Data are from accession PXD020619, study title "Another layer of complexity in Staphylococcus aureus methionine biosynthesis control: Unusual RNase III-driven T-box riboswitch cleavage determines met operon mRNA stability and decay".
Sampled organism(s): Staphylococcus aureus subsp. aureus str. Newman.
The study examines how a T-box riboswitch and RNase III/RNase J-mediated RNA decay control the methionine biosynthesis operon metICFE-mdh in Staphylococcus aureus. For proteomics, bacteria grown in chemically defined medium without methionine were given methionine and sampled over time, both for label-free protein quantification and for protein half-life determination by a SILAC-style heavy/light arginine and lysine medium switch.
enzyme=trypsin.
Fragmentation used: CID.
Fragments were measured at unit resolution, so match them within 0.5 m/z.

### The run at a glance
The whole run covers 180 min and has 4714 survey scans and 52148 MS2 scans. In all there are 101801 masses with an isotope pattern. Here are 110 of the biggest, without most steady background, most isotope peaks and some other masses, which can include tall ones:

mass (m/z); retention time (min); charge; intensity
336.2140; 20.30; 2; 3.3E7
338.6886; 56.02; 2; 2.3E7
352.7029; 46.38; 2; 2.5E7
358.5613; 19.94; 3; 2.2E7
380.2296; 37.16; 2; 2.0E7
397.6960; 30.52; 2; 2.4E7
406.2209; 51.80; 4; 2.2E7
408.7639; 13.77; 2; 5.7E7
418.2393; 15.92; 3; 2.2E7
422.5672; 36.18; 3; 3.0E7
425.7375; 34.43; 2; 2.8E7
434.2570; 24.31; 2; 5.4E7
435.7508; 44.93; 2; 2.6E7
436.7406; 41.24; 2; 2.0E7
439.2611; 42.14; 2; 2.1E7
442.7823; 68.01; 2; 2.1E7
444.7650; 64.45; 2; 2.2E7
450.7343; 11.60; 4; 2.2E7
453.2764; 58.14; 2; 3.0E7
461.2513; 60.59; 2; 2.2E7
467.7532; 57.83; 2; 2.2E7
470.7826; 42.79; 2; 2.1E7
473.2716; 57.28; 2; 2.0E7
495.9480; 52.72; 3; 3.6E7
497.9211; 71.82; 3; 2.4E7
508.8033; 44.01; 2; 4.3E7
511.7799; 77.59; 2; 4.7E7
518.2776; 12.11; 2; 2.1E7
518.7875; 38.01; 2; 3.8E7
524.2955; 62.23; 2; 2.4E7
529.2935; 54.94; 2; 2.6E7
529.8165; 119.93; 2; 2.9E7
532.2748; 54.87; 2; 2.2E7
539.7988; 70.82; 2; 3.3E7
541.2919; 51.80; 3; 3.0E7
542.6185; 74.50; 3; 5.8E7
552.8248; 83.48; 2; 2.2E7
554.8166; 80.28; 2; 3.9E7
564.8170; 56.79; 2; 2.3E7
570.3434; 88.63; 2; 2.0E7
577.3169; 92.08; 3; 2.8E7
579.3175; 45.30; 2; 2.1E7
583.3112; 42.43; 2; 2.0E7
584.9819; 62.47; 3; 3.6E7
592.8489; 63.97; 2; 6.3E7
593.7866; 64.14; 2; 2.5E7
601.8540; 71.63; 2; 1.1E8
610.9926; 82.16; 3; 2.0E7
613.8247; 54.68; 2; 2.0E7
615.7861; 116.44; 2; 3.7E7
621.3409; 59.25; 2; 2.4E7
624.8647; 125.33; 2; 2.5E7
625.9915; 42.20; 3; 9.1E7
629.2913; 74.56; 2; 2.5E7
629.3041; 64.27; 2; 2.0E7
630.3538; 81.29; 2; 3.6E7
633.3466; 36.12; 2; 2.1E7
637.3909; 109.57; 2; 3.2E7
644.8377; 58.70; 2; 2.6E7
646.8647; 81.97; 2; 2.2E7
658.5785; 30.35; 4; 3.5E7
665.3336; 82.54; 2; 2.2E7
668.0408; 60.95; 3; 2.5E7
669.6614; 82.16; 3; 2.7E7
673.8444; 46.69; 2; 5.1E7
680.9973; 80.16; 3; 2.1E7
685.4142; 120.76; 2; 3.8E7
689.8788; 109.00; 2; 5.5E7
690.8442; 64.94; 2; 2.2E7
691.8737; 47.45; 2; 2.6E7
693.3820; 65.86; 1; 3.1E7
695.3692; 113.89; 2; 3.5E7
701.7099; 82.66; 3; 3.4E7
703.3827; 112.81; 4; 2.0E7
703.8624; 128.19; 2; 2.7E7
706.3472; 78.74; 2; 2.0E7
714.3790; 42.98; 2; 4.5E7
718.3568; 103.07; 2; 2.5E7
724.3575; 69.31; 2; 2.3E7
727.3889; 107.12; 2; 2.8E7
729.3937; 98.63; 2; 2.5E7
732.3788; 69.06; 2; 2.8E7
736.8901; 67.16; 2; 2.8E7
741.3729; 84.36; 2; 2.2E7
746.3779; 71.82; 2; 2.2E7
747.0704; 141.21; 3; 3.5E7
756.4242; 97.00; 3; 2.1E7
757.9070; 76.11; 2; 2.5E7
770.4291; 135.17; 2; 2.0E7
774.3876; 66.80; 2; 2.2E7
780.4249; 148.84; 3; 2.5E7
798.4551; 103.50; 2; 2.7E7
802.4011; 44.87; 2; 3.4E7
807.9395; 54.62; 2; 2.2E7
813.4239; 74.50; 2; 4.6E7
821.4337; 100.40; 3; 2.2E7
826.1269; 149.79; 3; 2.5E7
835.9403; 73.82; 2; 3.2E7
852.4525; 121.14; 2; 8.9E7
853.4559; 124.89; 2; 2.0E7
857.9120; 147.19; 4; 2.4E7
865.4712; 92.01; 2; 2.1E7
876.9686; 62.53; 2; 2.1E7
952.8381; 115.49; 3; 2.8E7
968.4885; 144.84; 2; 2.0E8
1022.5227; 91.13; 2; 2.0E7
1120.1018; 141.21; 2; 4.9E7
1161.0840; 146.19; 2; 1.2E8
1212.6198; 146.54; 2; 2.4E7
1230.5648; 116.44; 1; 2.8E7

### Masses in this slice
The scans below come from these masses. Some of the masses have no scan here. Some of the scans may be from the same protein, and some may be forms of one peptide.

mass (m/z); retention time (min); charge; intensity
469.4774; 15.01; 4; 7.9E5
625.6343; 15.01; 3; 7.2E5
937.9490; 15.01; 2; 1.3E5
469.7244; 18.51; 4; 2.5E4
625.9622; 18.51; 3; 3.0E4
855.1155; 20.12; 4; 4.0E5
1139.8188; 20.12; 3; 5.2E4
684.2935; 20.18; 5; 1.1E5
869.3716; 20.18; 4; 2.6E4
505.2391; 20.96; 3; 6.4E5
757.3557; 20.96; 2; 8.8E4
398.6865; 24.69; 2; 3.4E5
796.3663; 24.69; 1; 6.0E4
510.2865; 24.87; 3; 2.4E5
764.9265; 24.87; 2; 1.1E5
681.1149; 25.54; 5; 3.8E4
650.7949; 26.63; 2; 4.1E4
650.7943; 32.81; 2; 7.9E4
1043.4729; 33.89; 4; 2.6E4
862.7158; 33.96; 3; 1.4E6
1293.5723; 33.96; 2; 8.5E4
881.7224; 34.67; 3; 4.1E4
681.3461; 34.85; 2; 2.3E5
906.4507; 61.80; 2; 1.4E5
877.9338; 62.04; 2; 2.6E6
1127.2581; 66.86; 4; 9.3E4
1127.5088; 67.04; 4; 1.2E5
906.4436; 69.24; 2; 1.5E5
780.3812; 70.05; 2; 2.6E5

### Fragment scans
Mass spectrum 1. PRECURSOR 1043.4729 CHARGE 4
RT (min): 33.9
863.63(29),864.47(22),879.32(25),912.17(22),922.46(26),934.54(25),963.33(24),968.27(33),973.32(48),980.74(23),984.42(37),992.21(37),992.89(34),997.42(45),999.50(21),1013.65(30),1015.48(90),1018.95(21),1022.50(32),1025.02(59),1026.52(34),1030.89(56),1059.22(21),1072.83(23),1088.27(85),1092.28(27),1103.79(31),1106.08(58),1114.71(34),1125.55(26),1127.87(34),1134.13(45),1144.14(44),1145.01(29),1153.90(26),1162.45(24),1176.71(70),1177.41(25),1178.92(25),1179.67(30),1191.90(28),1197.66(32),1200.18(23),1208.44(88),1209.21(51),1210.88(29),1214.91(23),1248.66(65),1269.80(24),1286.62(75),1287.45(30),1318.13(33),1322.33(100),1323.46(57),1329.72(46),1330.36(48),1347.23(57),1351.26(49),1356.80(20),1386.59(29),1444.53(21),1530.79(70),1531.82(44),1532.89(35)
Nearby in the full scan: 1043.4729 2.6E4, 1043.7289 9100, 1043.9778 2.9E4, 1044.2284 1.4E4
Best hit: NAENNTEHSTVSDKSEAEQSQQ[Deamidated]PKPYFTTGANQSETSK - 0.20 / NAENNTEHSTVSDKSEAEQ[Deamidated]SQQPKPYFTTGANQSETSK - 0.15 / NAENNTEHSTVSDKSEAEQSQQPKPYFTTGAN[Deamidated]QSETSK - 0.15 / NAENNTEHSTVSDKSEAEQSQ[Deamidated]QPKPYFTTGANQSETSK - 0.15 / something else - 0.35
Source protein: Elastin-binding protein EbpS (ebpS, A6QH29), if the peptide is right
Assignments, taking the likeliest candidate: 1208.44 (b22(2+)), 1176.71 (y32(3+)), 1530.79 (y14), 997.42 (b9), 1531.82 (y14 M+1), 1144.14 (b21(2+)), 1114.71 (y20(2+)), 1197.66 (b11), 1022.50 (y10), 1386.59 (y25(2+)), 1178.92 (y21(2+)), 1214.91 (y22(2+)), 1444.53 (y26(2+)), 1059.22 (y29(3+))

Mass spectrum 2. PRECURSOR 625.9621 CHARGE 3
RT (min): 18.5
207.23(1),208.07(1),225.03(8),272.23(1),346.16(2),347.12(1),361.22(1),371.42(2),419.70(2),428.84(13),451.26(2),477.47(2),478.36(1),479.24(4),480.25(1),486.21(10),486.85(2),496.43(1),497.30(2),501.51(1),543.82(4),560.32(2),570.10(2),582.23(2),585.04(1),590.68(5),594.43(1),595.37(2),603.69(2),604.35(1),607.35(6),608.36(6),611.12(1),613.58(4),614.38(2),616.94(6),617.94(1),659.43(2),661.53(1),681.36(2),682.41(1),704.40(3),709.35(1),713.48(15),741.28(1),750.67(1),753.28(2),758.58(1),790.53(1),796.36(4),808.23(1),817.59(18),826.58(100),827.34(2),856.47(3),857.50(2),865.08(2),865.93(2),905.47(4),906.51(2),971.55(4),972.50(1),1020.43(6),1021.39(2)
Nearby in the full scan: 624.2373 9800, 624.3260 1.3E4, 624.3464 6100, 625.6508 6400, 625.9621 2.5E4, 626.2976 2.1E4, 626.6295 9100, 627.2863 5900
Best hit: SHPEPIEDN[Deamidated]DKHDTIK - 0.98
Source protein: Elastin-binding protein EbpS (ebpS, A6QH29)
Assignments: 826.58 (y14(2+)), 817.59 (y14-H2O(2+)), 713.48 (y12(2+)), 428.84 (y7(2+)), 486.21 (y8(2+)), 225.03 (b2), 1020.43 (b9), 905.47 (b8), 543.82 (y9(2+)), 971.55 (y8), 704.40 (y12-H2O(2+)), 856.47 (y7), 595.37 (y5-H2O), 906.51 (b8 M+1), 857.50 (y7 M+1), 1021.39 (b9 M+1), 972.50 (y8 M+1)

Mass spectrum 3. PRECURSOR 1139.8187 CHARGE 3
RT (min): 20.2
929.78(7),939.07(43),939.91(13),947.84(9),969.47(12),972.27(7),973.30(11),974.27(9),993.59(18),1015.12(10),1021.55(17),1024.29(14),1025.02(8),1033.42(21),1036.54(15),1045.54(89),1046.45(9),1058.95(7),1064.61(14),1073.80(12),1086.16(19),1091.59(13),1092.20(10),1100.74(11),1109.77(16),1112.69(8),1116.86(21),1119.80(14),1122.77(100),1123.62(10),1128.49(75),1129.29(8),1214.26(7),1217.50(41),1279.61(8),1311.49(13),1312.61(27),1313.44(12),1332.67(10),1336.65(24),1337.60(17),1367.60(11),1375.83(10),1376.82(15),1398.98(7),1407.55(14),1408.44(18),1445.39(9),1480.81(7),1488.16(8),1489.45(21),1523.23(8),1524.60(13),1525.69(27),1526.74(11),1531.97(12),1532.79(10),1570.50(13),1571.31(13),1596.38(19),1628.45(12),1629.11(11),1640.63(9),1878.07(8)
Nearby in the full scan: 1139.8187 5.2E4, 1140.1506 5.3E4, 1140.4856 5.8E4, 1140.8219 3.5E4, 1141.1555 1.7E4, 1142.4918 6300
Best hit: QVESSHSTESQEPSHQDSTPQHEEEYYNK - 0.60 / something else - 0.40
Source protein: Elastin-binding protein EbpS (ebpS, A6QH29), if the peptide is right
Assignments: 1217.50 (y20(2+)), 1312.61 (b12-NH3), 1336.65 (y10), 1337.60 (y10 M+1), 1109.77 (y18(2+)), 1311.49 (b12-H2O), 1524.60 (y12), 1313.44 (b12-NH3 M+1), 1375.83 (y23(2+)), 947.84 (b17(2+))

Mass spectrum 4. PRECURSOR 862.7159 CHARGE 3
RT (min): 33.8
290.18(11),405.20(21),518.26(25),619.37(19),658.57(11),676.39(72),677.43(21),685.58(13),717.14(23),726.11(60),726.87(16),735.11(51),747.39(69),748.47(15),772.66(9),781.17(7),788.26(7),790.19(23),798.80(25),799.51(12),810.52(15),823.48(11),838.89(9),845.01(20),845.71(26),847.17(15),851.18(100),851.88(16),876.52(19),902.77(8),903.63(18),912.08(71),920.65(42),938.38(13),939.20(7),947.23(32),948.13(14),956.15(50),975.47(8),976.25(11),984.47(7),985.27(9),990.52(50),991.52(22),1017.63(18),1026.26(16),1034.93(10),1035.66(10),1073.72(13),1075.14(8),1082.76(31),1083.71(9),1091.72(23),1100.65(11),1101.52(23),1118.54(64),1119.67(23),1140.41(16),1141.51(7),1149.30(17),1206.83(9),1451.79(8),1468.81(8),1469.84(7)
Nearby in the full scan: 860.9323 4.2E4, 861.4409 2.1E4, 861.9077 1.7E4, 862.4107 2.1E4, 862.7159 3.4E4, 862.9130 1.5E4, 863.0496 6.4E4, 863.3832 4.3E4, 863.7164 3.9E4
Best hit: QVHNESQTSEDNVQNEAGTIDDR - 0.99
Source protein: Elastin-binding protein EbpS (ebpS, A6QH29)
Assignments: 676.39 (y6), 747.39 (y7), 1118.54 (y10), 726.11 (b13-H2O(2+)), 735.11 (b13(2+)), 990.52 (y9), 956.15 (b17(2+)), 920.65 (b16(2+)), 1082.76 (b20-H2O(2+)), 518.26 (y4), 798.80 (b14(2+)), 1101.52 (y10-NH3), 1091.72 (b20(2+)), 1119.67 (y10 M+1), 991.52 (y9 M+1), 405.20 (y3), 677.43 (y6 M+1), 619.37 (y5), 876.52 (y8), 1149.30 (b21(2+)), 748.47 (y7 M+1), 685.58 (b12(2+)), 290.18 (y2), 823.48 (b7), 1034.93 (b19(2+)), 1206.83 (b22(2+)), 975.47 (b18-H2O(2+)), 984.47 (b18(2+)), 788.26 (y14(2+))

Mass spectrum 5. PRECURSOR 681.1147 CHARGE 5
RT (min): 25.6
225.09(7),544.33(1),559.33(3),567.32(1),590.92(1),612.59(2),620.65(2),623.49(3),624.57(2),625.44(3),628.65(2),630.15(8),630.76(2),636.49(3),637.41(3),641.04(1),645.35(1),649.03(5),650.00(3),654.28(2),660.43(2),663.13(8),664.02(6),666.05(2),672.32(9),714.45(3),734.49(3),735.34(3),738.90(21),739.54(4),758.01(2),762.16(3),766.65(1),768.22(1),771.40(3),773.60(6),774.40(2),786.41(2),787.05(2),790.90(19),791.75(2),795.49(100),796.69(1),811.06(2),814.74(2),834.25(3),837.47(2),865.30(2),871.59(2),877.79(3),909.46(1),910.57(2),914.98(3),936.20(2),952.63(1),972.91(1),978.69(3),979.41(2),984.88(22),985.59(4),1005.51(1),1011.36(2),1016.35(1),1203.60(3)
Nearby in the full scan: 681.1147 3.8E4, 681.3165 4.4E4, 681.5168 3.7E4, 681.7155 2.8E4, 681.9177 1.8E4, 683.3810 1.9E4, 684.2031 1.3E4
Best hit: SHPEPIEDNDKHDTIKNAENNTEHSTVSDK - 0.90
Source protein: Elastin-binding protein EbpS (ebpS, A6QH29)
Assignments: 795.49 (y21(3+)), 984.88 (y26(3+)), 636.49 (y6), 758.01 (b13(2+))

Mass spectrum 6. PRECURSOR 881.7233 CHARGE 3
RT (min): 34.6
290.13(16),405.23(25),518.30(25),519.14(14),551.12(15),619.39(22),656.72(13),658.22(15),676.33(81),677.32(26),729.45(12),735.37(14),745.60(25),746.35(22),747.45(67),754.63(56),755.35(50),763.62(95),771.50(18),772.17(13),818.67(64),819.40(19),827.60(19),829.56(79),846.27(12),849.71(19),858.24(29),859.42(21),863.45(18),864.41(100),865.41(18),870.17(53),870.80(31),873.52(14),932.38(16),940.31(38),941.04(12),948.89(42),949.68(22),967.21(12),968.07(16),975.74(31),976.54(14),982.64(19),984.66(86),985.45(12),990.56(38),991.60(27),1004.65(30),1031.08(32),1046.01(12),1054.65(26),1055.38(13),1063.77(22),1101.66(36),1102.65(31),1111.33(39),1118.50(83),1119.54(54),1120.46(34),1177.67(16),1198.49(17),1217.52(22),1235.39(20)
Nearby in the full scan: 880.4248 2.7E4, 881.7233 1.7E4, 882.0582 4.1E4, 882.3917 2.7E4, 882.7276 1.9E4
Best hit: QVH[Carbamidomethyl]NESQTSEDNVQNEAGTIDDR - 0.40 / [Carbamidomethyl]-QVHNESQTSEDNVQNEAGTIDDR - 0.25 / something else - 0.35
Source protein: Elastin-binding protein EbpS (ebpS, A6QH29), if the peptide is right
Assignments, taking the likeliest candidate: 763.62 (b13(2+)), 984.66 (b17(2+)), 1118.50 (y10), 676.33 (y6), 747.45 (y7), 1119.54 (y10 M+1), 948.89 (b16(2+)), 1111.33 (y20(2+) or b20-H2O(2+)), 990.56 (y9), 991.60 (y9 M+1), 1054.65 (y19(2+) or b19-H2O(2+)), 677.32 (y6 M+1), 518.30 (y4), 405.23 (y3), 619.39 (y5), 1063.77 (b19(2+)), 1217.52 (y11), 1235.39 (b22(2+)), 827.60 (b14(2+)), 863.45 (b7-NH3), 290.13 (y2), 1177.67 (b21(2+)), 735.37 (b6-NH3), 656.72 (b11(2+)), 729.45 (y7-H2O)

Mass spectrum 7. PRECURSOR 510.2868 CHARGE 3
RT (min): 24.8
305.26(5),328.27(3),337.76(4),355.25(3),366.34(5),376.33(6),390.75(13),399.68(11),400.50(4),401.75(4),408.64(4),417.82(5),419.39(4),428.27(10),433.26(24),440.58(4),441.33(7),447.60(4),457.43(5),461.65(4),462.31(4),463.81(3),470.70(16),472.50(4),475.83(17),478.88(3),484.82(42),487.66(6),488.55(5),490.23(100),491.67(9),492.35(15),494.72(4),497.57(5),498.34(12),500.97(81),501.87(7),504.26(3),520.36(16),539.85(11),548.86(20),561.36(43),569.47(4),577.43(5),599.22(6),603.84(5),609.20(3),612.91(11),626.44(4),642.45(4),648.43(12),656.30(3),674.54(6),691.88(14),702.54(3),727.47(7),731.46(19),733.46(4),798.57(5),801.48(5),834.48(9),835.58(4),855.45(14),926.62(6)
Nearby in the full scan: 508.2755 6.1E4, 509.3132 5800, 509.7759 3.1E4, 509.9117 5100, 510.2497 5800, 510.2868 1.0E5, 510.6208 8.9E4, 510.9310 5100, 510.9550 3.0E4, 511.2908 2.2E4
Best hit: KGAAIGAGTAGLAGGAASK - 0.99
Source protein: Elastin-binding protein EbpS (ebpS, A6QH29)
Assignments: 490.23 (y6), 561.36 (y7), 484.82 (b12(2+)), 433.26 (y5), 548.86 (b14(2+)), 731.46 (y9), 475.83 (b12-H2O(2+)), 520.36 (b13(2+)), 691.88 (b18(2+) or y18-H2O(2+)), 855.45 (b11), 390.75 (b10-H2O(2+)), 498.34 (b6), 648.43 (b17(2+)), 399.68 (b10(2+)), 612.91 (b16(2+)), 539.85 (b14-H2O(2+)), 428.27 (b11(2+)), 727.47 (b9), 441.33 (b5), 376.33 (y4), 305.26 (y3), 798.57 (b10), 366.34 (y9(2+)), 577.43 (b15(2+)), 401.75 (y10(2+)), 626.44 (b8), 569.47 (b7), 328.27 (b4)

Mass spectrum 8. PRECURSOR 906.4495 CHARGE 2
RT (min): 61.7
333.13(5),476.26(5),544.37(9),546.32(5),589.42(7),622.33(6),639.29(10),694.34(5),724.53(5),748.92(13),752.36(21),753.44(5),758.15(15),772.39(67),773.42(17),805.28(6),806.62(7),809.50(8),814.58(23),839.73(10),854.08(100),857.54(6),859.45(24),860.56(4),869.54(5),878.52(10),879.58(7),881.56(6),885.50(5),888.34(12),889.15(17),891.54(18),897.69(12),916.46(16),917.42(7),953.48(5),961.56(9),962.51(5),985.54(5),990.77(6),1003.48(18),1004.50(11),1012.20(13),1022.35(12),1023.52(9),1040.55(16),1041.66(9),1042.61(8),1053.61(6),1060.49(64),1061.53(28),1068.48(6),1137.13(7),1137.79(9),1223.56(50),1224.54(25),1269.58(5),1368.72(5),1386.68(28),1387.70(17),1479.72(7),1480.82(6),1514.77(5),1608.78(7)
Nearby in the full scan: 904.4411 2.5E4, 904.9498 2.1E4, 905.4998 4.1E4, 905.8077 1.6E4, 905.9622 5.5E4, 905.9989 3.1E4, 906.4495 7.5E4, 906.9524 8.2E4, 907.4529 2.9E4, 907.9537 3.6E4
Best hit: IAIQYYGSGSPENVEK[Carbamidomethyl] - 0.45 / IAIQYYGSGSPENVE[Carbamidomethyl]K - 0.30 / something else - 0.25
Source protein: Elastin-binding protein EbpS (ebpS, A6QH29), if the peptide is right
Assignments, taking the likeliest candidate: 772.39 (y6), 1060.49 (y10), 1223.56 (y11), 1386.68 (y12), 1061.53 (y10 M+1), 1224.54 (y11 M+1), 859.45 (y7), 814.58 (y14(2+)), 752.36 (b6), 1003.48 (y9), 773.42 (y6 M+1), 1387.70 (y12 M+1), 1040.55 (b10), 916.46 (y8), 758.15 (y13(2+)), 748.92 (y13-H2O(2+)), 897.69 (prec-H2O(2+)), 1004.50 (y9 M+1), 878.52 (b8-H2O), 1041.66 (b10 M+1), 809.50 (b7), 589.42 (b5), 1479.72 (b14), 1608.78 (b15), 917.42 (y8 M+1), 1480.82 (b14 M+1), 753.44 (b6 M+1), 953.48 (b9), 1368.72 (y12-H2O), 985.54 (y9-H2O), 333.13 (y2), 724.53 (a6), 546.32 (y4), 1514.77 (y13), 860.56 (y7 M+1)

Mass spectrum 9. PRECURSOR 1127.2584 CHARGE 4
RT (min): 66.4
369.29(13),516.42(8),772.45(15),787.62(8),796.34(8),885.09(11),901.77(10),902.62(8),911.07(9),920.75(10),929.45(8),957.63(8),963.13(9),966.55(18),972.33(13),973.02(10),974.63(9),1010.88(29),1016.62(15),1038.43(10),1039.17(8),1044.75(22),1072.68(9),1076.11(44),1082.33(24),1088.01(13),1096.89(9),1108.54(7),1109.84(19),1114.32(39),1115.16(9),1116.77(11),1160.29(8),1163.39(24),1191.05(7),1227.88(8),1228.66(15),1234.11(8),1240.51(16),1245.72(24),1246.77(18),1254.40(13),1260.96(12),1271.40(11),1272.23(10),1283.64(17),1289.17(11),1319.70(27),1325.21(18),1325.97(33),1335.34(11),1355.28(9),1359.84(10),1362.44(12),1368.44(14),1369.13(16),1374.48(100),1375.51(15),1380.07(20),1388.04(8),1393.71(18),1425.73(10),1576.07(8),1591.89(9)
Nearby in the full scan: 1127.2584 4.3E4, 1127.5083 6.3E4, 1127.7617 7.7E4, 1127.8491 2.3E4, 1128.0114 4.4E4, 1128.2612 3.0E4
Best hit: QSIDTNSHQDHTEDVEKDQSELEHQDTIENTEQQFPPR via the M+1 peak - 0.85 / something else - 0.15
Source protein: Elastin-binding protein EbpS (ebpS, A6QH29)
Assignments: 1325.97 (y22-H2O(2+)), 1245.72 (y10), 1246.77 (y10 M+1), 772.45 (y6), 369.29 (y3), 1271.40 (y21(2+)), 1116.77 (y9), 1335.34 (y22(2+)), 516.42 (y4), 1108.54 (b10-H2O)

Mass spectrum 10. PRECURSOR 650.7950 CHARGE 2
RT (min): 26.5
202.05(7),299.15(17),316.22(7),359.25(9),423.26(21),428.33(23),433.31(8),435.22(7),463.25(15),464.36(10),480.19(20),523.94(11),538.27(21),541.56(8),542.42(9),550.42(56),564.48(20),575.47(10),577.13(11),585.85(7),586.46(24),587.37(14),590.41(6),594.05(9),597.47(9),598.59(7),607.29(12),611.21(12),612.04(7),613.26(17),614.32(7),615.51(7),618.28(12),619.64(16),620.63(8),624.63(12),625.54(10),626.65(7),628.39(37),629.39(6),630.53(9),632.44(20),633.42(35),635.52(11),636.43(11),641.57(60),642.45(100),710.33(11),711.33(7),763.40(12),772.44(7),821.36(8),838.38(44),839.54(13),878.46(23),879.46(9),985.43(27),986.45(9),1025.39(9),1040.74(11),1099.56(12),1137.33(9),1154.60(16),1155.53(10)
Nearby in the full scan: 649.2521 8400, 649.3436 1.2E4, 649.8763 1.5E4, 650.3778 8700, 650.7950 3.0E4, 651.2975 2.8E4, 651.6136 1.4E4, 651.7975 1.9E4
Best hit: SNNFKD[Carbamidomethyl]DFEK - 0.40 / SNNFK[Carbamidomethyl]DDFEK - 0.35 / something else - 0.25
Source protein: Elastin-binding protein EbpS (ebpS, A6QH29), if the peptide is right
Assignments, taking the likeliest candidate: 641.57 (prec-H2O(2+)), 550.42 (y8(2+)), 838.38 (y6), 985.43 (y7), 878.46 (b7), 423.26 (y3), 538.27 (y4), 299.15 (b3-NH3), 1154.60 (b9), 463.25 (b4), 839.54 (y6 M+1), 607.29 (y9(2+)), 763.40 (b6), 1099.56 (y8), 710.33 (y5), 1155.53 (b9 M+1), 986.45 (y7 M+1), 879.46 (b7 M+1), 1025.39 (b8), 821.36 (y6-NH3), 316.22 (b3), 202.05 (b2), 435.22 (a4)

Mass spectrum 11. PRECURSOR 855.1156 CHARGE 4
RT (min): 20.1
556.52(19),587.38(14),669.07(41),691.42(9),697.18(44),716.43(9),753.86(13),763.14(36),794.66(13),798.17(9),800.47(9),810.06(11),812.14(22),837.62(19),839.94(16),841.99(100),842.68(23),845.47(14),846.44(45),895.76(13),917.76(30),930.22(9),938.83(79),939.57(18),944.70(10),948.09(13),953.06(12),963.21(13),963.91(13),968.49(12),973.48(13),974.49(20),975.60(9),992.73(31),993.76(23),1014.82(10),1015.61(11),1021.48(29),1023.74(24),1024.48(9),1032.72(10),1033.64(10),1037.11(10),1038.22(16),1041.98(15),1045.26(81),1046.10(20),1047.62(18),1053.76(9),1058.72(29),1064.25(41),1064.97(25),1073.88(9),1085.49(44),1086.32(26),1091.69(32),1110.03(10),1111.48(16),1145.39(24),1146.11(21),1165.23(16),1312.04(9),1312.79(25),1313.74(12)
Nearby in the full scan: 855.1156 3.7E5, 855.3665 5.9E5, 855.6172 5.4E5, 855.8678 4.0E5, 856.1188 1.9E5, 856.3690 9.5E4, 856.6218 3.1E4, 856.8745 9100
Best hit: QVESSHSTESQEPSHQDSTPQHEEEYYNK - 0.99
Source protein: Elastin-binding protein EbpS (ebpS, A6QH29)
Assignments: 1045.26 (y17(2+)), 697.18 (y17(3+)), 1064.25 (y27(3+)), 669.07 (y10(2+)), 763.14 (y12(2+)), 917.76 (y23(3+)), 974.49 (y7), 1111.48 (y8), 845.47 (y6), 587.38 (y4), 953.06 (y15(2+)), 975.60 (y7 M+1), 716.43 (y5)

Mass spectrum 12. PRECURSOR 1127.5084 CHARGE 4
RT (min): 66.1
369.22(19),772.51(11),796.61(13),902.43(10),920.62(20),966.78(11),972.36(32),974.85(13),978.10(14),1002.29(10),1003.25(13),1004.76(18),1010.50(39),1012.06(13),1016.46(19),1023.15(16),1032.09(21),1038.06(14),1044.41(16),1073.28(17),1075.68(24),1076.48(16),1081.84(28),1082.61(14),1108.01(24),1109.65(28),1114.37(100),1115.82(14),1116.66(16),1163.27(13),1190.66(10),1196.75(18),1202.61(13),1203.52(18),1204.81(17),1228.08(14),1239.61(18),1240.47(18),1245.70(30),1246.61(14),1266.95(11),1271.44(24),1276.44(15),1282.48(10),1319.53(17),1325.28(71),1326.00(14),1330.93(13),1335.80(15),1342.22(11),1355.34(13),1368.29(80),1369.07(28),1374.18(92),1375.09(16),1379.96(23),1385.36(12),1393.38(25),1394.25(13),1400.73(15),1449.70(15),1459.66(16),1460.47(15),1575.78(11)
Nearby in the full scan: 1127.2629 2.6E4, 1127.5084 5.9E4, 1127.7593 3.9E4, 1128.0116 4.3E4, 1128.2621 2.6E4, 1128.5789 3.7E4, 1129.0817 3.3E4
Best hit: QSIDTNSHQDHTEDVEKDQSELEHQDTIENTEQQFPPR via the M+2 peak - 0.60 / QSIDTNSHQDHTEDVEKDQSELEHQDTIEN[Deamidated]TEQQFPPR via the M+1 peak - 0.15 / something else - 0.25
Source protein: Elastin-binding protein EbpS (ebpS, A6QH29), if the peptide is right
Assignments, taking the likeliest candidate: 1245.70 (y10), 1271.44 (y21(2+)), 920.62 (y15(2+)), 369.22 (y3), 1203.52 (b21-H2O(2+)), 1116.66 (y9), 1459.66 (y12), 1460.47 (y12 M+1), 1246.61 (y10 M+1), 978.10 (b25(3+)), 966.78 (y24(3+)), 772.51 (y6)

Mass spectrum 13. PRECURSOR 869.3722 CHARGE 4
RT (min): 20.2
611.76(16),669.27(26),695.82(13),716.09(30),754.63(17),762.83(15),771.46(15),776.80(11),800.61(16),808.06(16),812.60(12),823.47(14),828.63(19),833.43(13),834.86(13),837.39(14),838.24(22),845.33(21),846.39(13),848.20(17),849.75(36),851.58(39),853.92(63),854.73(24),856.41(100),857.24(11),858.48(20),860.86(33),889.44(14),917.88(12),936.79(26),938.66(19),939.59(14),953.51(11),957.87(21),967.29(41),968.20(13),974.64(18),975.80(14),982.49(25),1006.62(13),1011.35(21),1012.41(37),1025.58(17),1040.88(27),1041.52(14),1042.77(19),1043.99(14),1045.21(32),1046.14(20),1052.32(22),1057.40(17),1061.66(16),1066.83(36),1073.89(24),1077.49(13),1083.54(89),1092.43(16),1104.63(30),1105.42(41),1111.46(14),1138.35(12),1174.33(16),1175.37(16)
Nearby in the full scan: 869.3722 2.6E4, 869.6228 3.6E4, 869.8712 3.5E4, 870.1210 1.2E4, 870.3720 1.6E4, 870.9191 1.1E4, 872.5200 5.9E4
Best hit: [Carbamidomethyl]-QVESSHSTESQEPSHQDSTPQHEEEYYNK - 0.30 / QVESSHSTESQEPSH[Carbamidomethyl]QDSTPQHEEEYYNK - 0.15 / QVESSH[Carbamidomethyl]STESQEPSHQDSTPQHEEEYYNK - 0.15 / QVESSHSTESQE[Carbamidomethyl]PSHQDSTPQHEEEYYNK - 0.05 / something else - 0.35
Source protein: Elastin-binding protein EbpS (ebpS, A6QH29), if the peptide is right
Assignments, taking the likeliest candidate: 1045.21 (y17(2+)), 845.33 (y6), 1111.46 (y8), 846.39 (y6 M+1)

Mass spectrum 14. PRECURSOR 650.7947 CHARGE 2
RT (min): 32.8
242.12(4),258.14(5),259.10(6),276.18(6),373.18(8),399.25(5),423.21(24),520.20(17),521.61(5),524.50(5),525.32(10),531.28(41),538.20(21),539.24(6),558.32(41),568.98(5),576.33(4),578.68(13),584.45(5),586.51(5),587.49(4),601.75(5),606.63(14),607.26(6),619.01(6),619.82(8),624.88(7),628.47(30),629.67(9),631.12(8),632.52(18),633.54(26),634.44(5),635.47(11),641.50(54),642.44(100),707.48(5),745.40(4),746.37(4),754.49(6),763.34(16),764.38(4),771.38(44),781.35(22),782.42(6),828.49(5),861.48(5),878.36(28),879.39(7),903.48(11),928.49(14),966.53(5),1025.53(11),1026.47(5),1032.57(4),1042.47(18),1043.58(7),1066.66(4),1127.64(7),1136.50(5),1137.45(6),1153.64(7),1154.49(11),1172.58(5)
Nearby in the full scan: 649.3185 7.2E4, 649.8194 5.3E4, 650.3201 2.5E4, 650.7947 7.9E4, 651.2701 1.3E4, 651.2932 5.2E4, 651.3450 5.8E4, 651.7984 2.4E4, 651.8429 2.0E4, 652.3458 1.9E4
Best hit: [Carbamidomethyl]-SNNFKDDFEK - 0.75 / something else - 0.25
Source protein: Elastin-binding protein EbpS (ebpS, A6QH29), if the peptide is right
Assignments: 641.50 (prec-H2O(2+)), 878.36 (b7), 423.21 (y3), 781.35 (y6), 538.20 (y4), 1042.47 (y8), 520.20 (b4), 763.34 (b6), 928.49 (y7), 578.68 (y9(2+)), 1025.53 (b8 or y8-NH3), 1154.49 (b9), 373.18 (b3), 1043.58 (y8 M+1), 879.39 (b7 M+1), 539.24 (y4 M+1), 782.42 (y6 M+1), 276.18 (y2), 1137.45 (b9-NH3), 258.14 (y2-H2O), 1136.50 (b9-H2O), 745.40 (b6-H2O), 242.12 (b2-NH3)

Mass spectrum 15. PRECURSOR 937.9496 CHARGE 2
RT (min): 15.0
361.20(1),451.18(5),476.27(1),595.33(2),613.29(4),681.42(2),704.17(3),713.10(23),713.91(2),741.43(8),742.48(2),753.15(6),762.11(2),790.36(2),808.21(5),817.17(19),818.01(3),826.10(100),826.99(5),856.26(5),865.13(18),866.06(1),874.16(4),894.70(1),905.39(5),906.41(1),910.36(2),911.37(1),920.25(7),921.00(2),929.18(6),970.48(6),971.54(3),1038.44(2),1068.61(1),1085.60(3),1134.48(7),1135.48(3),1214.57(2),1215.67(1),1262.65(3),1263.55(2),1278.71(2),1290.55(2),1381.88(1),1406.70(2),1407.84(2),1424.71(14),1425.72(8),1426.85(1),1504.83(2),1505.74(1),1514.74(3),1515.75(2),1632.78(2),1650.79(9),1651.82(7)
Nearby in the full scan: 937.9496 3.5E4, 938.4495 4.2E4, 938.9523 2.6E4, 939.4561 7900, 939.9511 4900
Compared with scan 2, this peptide measures about 0.98 Da lighter. Recurring here: that scan's b8, y12(2+) and y14(2+).
Best hit: SHPEPIEDNDKHDTIK - 0.95
Source protein: Elastin-binding protein EbpS (ebpS, A6QH29)
Assignments: 826.10 (y14(2+)), 713.10 (y12(2+)), 817.17 (y14-H2O(2+)), 865.13 (b15(2+)), 1424.71 (y12), 1650.79 (y14), 1425.72 (y12 M+1), 741.43 (y6), 1651.82 (y14 M+1), 1134.48 (b10), 929.18 (prec-H2O(2+)), 970.48 (y8), 905.39 (b8), 451.18 (b4), 613.29 (y5), 1085.60 (y9), 1135.48 (b10 M+1), 1262.65 (b11), 971.54 (y8 M+1), 1514.74 (b13), 1515.75 (b13 M+1), 1406.70 (y12-H2O), 742.48 (y6 M+1), 1214.57 (y10), 790.36 (b7), 1407.84 (y12-H2O M+1), 1263.55 (b11 M+1), 1632.78 (y14-H2O), 476.27 (y4), 361.20 (y3), 906.41 (b8 M+1), 1215.67 (y10 M+1)

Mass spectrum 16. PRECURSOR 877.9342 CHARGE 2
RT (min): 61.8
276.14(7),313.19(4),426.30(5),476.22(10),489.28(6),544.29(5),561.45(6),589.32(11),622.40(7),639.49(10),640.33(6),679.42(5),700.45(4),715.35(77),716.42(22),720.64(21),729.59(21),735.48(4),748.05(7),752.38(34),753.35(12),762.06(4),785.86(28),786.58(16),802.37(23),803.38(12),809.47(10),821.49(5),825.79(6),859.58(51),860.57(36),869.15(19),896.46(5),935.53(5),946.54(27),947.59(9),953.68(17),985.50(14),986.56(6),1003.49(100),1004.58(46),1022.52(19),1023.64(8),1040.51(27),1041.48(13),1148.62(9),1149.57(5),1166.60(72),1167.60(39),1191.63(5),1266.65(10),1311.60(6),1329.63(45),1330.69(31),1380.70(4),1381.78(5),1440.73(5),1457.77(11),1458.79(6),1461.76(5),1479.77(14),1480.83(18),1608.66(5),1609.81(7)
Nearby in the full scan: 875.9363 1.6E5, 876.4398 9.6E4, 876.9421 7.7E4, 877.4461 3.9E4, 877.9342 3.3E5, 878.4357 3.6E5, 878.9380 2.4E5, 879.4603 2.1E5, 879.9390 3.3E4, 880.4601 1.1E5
Best hit: IAIQYYGSGSPENVEK - 0.99
Source protein: Elastin-binding protein EbpS (ebpS, A6QH29)
Assignments: 1003.49 (y10), 715.35 (y6), 1166.60 (y11), 859.58 (y8), 1004.58 (y10 M+1), 1329.63 (y12), 1167.60 (y11 M+1), 860.57 (y8 M+1), 752.38 (b6), 1330.69 (y12 M+1), 785.86 (y14(2+)), 1040.51 (b10), 946.54 (y9), 802.37 (y7), 716.42 (y6 M+1), 729.59 (y13(2+)), 1022.52 (b10-H2O), 869.15 (prec-H2O(2+)), 953.68 (b9), 1479.77 (b14), 985.50 (y10-H2O), 1041.48 (b10 M+1), 803.38 (y7 M+1), 753.35 (b6 M+1), 1457.77 (y13), 589.32 (b5), 809.47 (b7), 1266.65 (b12), 1148.62 (y11-H2O), 947.59 (y9 M+1), 276.14 (y2), 561.45 (a5), 489.28 (y4), 1458.79 (y13 M+1), 1311.60 (y12-H2O), 426.30 (b4), 1440.73 (y13-NH3), 896.46 (b8), 935.53 (b9-H2O), 1608.66 (b15), 821.49 (y15(2+)), 1461.76 (b14-H2O), 1381.78 (b13 M+1), 735.48 (b6-NH3), 1380.70 (b13)

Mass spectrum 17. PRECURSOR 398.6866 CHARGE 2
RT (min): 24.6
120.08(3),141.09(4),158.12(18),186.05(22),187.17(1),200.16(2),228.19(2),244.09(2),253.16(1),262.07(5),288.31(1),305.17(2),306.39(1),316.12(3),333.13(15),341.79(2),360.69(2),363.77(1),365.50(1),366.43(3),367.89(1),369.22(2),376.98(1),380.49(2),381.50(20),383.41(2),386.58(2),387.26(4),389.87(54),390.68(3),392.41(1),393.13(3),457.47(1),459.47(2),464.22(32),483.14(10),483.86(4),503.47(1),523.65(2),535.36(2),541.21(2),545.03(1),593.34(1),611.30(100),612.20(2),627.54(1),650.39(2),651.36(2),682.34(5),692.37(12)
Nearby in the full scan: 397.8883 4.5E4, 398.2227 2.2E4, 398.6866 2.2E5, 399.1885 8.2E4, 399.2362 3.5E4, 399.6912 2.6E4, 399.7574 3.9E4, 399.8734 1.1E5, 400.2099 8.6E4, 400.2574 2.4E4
Best hit: NAFAMDK - 0.99
Source protein: Elastin-binding protein EbpS (ebpS, A6QH29)
Assignments: 611.30 (y5), 389.87 (prec-H2O(2+)), 464.22 (y4), 186.05 (b2), 158.12 (a2), 333.13 (b3), 262.07 (y2), 682.34 (y6), 387.26 (b4-NH3), 393.13 (y3), 316.12 (b3-NH3), 120.08 (imm F), 305.17 (a3), 341.79 (y6(2+)), 612.20 (y5 M+1)

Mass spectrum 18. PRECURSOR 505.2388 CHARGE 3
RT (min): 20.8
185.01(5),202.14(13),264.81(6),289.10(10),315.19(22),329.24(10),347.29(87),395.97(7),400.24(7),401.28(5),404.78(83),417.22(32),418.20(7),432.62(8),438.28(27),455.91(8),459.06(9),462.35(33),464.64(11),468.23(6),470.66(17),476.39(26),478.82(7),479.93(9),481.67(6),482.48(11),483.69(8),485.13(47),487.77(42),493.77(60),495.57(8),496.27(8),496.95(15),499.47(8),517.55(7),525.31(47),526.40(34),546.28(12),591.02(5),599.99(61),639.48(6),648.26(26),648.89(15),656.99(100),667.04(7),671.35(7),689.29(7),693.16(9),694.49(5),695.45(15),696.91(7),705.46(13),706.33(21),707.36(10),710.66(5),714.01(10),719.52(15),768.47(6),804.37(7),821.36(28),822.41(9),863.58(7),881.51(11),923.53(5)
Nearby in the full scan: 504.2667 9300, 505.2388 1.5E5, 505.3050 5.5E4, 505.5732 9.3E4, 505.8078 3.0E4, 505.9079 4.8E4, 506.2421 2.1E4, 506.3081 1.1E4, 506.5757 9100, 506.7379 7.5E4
Best hit: SNNFKDDFEKNR - 0.99
Source protein: Elastin-binding protein EbpS (ebpS, A6QH29)
Assignments: 656.99 (y10(2+)), 347.29 (y5(2+)), 404.78 (y6(2+)), 599.99 (y9(2+)), 485.13 (b8(2+)), 462.35 (y7(2+)), 417.22 (y3), 821.36 (b7), 438.28 (y10(3+)), 706.33 (b6), 202.14 (b2), 546.28 (y4), 714.01 (y11(2+)), 289.10 (y2), 707.36 (b6 M+1), 822.41 (b7 M+1), 499.47 (prec-H2O(3+)), 804.37 (b7-NH3), 418.20 (y3 M+1), 689.29 (b6-NH3), 185.01 (b2-NH3), 923.53 (y7)

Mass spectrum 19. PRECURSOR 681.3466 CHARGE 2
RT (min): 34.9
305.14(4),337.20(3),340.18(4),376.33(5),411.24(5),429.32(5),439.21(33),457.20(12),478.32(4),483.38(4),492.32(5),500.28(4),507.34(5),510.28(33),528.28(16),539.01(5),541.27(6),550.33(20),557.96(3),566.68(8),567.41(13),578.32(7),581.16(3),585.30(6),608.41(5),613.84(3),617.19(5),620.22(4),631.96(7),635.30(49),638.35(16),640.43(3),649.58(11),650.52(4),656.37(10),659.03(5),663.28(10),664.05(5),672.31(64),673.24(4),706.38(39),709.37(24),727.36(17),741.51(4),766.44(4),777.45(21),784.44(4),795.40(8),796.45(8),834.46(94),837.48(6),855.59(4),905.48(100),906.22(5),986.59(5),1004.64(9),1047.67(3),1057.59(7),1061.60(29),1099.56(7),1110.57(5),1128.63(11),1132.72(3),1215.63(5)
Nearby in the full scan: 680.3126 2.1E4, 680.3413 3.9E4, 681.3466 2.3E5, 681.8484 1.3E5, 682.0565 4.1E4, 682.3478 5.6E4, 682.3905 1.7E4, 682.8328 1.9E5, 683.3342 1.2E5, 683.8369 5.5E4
Best hit: AGTAGVAGAAGAMAASK - 0.99
Source protein: Elastin-binding protein EbpS (ebpS, A6QH29)
Assignments: 905.48 (y11), 834.46 (y10), 672.31 (prec-H2O(2+)), 635.30 (y7), 706.38 (y8), 510.28 (b7-H2O), 439.21 (b6-H2O), 1061.60 (y13), 709.37 (b10-H2O), 777.45 (y9), 727.36 (b10), 638.35 (b9-H2O), 528.28 (b7), 457.20 (b6), 1128.63 (b15), 656.37 (b9), 1004.64 (y12), 578.32 (y6), 1057.59 (b14), 837.48 (b12-H2O), 585.30 (b8), 429.32 (a6), 507.34 (y5), 1110.57 (b15-H2O), 376.33 (y4), 340.18 (b5-H2O), 305.14 (y3), 855.59 (b12), 784.44 (b11), 500.28 (a7), 766.44 (b11-H2O), 1132.72 (y14)

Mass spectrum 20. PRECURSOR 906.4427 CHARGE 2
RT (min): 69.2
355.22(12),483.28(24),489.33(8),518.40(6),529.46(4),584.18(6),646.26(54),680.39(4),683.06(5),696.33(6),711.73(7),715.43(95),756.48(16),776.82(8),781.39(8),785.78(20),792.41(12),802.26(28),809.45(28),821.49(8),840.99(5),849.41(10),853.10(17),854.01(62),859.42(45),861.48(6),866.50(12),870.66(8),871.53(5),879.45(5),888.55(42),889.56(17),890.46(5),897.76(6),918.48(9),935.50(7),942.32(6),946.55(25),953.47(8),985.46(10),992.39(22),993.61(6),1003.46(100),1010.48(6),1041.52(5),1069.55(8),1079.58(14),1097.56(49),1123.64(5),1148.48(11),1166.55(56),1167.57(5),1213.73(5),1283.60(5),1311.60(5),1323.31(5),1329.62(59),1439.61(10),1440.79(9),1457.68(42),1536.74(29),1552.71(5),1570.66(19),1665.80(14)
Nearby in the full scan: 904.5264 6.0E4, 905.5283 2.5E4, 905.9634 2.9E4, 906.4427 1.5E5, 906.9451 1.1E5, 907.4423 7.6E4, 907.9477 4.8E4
Relative to scan 16, this peptide measures about 57.02 Da heavier. The peaks in common include that scan's y8, y9, y10, y11, y12, y13, y14(2+) and y15(2+). Shifted by that mass: scan 16's b4 to 483.28, b5 to 646.26, b6 to 809.45, b7 to 866.50, b8 to 953.47.
Best hit: [Carbamidomethyl]-IAIQYYGSGSPENVEK - 0.90
Source protein: Elastin-binding protein EbpS (ebpS, A6QH29)
Assignments: 1003.46 (y10), 715.43 (y6), 1329.62 (y12), 1166.55 (y11), 646.26 (b5), 1097.56 (b10), 859.42 (y8), 1457.68 (y13), 1536.74 (b14), 809.45 (b6), 802.26 (y7), 946.55 (y9), 483.28 (b4), 785.78 (y14(2+)), 1570.66 (y14), 1079.58 (b10-H2O), 1665.80 (b15), 866.50 (b7), 355.22 (b3), 792.41 (b6-NH3), 1148.48 (y11-H2O), 849.41 (b7-NH3), 1439.61 (y13-H2O), 985.46 (y10-H2O), 1440.79 (y13-H2O M+1), 781.39 (a6), 1069.55 (a10), 953.47 (b8), 821.49 (y15(2+)), 489.33 (y4), 935.50 (b8-H2O), 1010.48 (b9), 1311.60 (y12-H2O), 1167.57 (y11 M+1), 1552.71 (y14-H2O)

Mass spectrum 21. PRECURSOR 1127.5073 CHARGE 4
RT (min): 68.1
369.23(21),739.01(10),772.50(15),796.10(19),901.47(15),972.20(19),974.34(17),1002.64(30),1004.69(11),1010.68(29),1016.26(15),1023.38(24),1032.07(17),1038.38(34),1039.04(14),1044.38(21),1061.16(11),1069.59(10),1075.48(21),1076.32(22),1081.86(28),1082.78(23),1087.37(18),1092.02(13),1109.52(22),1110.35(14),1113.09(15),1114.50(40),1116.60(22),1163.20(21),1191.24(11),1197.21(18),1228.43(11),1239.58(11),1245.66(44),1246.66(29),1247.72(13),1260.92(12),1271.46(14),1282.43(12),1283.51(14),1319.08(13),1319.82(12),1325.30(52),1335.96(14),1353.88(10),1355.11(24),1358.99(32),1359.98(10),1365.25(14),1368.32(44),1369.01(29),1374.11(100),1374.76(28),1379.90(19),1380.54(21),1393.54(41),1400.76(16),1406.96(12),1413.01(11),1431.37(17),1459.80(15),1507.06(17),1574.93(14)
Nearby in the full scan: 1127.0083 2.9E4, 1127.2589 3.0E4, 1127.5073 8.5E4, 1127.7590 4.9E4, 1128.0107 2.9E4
Best hit: QSIDTNSHQDHTEDVEKDQSELEHQDTIENTEQQFPPR via the M+2 peak - 0.70 / QSIDTN[Deamidated]SHQDHTEDVEKDQSELEHQDTIENTEQQFPPR via the M+1 peak - 0.05 / something else - 0.25
Source protein: Elastin-binding protein EbpS (ebpS, A6QH29), if the peptide is right
Assignments, taking the likeliest candidate: 1245.66 (y10), 1358.99 (y11), 1002.64 (y8), 1246.66 (y10 M+1), 1116.60 (y9), 1109.52 (b10-NH3), 369.23 (y3), 1379.90 (b35(3+)), 1507.06 (y25(2+)), 901.47 (y7), 772.50 (y6), 1459.80 (y12), 1271.46 (y21(2+)), 1574.93 (y13), 1110.35 (b10-NH3 M+1), 1359.98 (y11 M+1)

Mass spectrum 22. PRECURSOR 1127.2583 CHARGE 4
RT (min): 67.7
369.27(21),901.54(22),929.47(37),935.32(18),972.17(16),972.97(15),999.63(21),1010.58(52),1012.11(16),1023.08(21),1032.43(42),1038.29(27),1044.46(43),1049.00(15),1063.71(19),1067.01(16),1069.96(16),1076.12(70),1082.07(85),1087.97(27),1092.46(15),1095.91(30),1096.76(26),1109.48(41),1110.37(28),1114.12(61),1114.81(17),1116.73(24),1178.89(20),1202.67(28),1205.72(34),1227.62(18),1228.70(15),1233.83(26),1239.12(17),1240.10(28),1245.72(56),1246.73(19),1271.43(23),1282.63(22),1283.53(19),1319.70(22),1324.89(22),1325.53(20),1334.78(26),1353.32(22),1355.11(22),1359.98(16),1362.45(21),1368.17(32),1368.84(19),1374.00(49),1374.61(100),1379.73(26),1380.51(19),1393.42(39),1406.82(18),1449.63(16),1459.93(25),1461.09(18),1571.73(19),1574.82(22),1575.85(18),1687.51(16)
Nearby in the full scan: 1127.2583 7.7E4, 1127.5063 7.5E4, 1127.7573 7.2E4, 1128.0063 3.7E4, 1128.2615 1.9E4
Best hit: QSIDTNSHQDHTEDVEKDQSELEHQDTIENTEQQFPPR via the M+1 peak - 0.65 / something else - 0.35
Source protein: Elastin-binding protein EbpS (ebpS, A6QH29), if the peptide is right
Assignments: 1245.72 (y10), 1109.48 (b10-NH3), 1393.42 (y35(3+) or b24-H2O(2+)), 1110.37 (b10-NH3 M+1), 1379.73 (b35(3+)), 1459.93 (y37(3+) or y12), 1116.73 (y9), 1271.43 (y21(2+)), 1574.82 (y13), 901.54 (y7), 369.27 (y3), 1246.73 (y10 M+1), 1227.62 (y10-H2O), 935.32 (b24(3+)), 1575.85 (y13 M+1), 1449.63 (y24(2+)), 1228.70 (y10-H2O M+1)

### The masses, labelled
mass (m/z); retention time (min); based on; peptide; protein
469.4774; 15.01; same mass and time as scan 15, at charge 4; SHPEPIEDNDKHDTIK; ebpS
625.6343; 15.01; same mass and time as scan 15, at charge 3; SHPEPIEDNDKHDTIK; ebpS
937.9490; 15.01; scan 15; SHPEPIEDNDKHDTIK; ebpS
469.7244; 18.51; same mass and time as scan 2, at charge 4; SHPEPIEDN[Deamidated]DKHDTIK; ebpS
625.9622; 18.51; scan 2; SHPEPIEDN[Deamidated]DKHDTIK; ebpS
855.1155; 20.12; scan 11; QVESSHSTESQEPSHQDSTPQHEEEYYNK; ebpS
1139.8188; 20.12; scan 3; QVESSHSTESQEPSHQDSTPQHEEEYYNK (uncertain); ebpS, if the peptide is right
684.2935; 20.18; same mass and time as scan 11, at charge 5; QVESSHSTESQEPSHQDSTPQHEEEYYNK; ebpS
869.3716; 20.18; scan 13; [Carbamidomethyl]-QVESSHSTESQEPSHQDSTPQHEEEYYNK (only a guess); ebpS, if the peptide is right
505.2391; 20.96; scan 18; SNNFKDDFEKNR; ebpS
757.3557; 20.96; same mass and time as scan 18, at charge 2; SNNFKDDFEKNR; ebpS
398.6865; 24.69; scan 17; NAFAMDK; ebpS
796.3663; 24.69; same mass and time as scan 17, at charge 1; NAFAMDK; ebpS
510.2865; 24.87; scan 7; KGAAIGAGTAGLAGGAASK; ebpS
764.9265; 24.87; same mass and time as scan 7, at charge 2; KGAAIGAGTAGLAGGAASK; ebpS
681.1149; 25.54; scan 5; SHPEPIEDNDKHDTIKNAENNTEHSTVSDK; ebpS
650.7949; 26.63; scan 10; SNNFKD[Carbamidomethyl]DFEK (only a guess); ebpS, if the peptide is right
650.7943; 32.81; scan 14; [Carbamidomethyl]-SNNFKDDFEK (uncertain); ebpS, if the peptide is right
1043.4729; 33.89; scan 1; NAENNTEHSTVSDKSEAEQSQQ[Deamidated]PKPYFTTGANQSETSK (only a guess); ebpS, if the peptide is right
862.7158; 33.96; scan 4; QVHNESQTSEDNVQNEAGTIDDR; ebpS
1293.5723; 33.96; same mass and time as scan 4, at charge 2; QVHNESQTSEDNVQNEAGTIDDR; ebpS
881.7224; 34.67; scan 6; QVH[Carbamidomethyl]NESQTSEDNVQNEAGTIDDR (only a guess); ebpS, if the peptide is right
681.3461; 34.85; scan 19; AGTAGVAGAAGAMAASK; ebpS
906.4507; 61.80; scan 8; IAIQYYGSGSPENVEK[Carbamidomethyl] (only a guess); ebpS, if the peptide is right
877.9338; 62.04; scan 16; IAIQYYGSGSPENVEK; ebpS
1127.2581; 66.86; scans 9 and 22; QSIDTNSHQDHTEDVEKDQSELEHQDTIENTEQQFPPR via the M+1 peak; ebpS
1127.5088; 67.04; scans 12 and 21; QSIDTNSHQDHTEDVEKDQSELEHQDTIENTEQQFPPR via the M+2 peak (uncertain); ebpS, if the peptide is right
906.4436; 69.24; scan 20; [Carbamidomethyl]-IAIQYYGSGSPENVEK; ebpS
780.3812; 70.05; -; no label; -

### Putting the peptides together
- Scans 2, 4, 5, 7, 9, 11, 15, 16, 17, 18, 19 and 20: 10 peptides of Elastin-binding protein EbpS (ebpS, A6QH29). These scans cover residues 2-51, 69-157, 210-226, 264-282 and 450-465 of its 486 residues. Scans 1, 3, 6, 8, 10, 12, 13, 14, 21 and 22 may belong here too.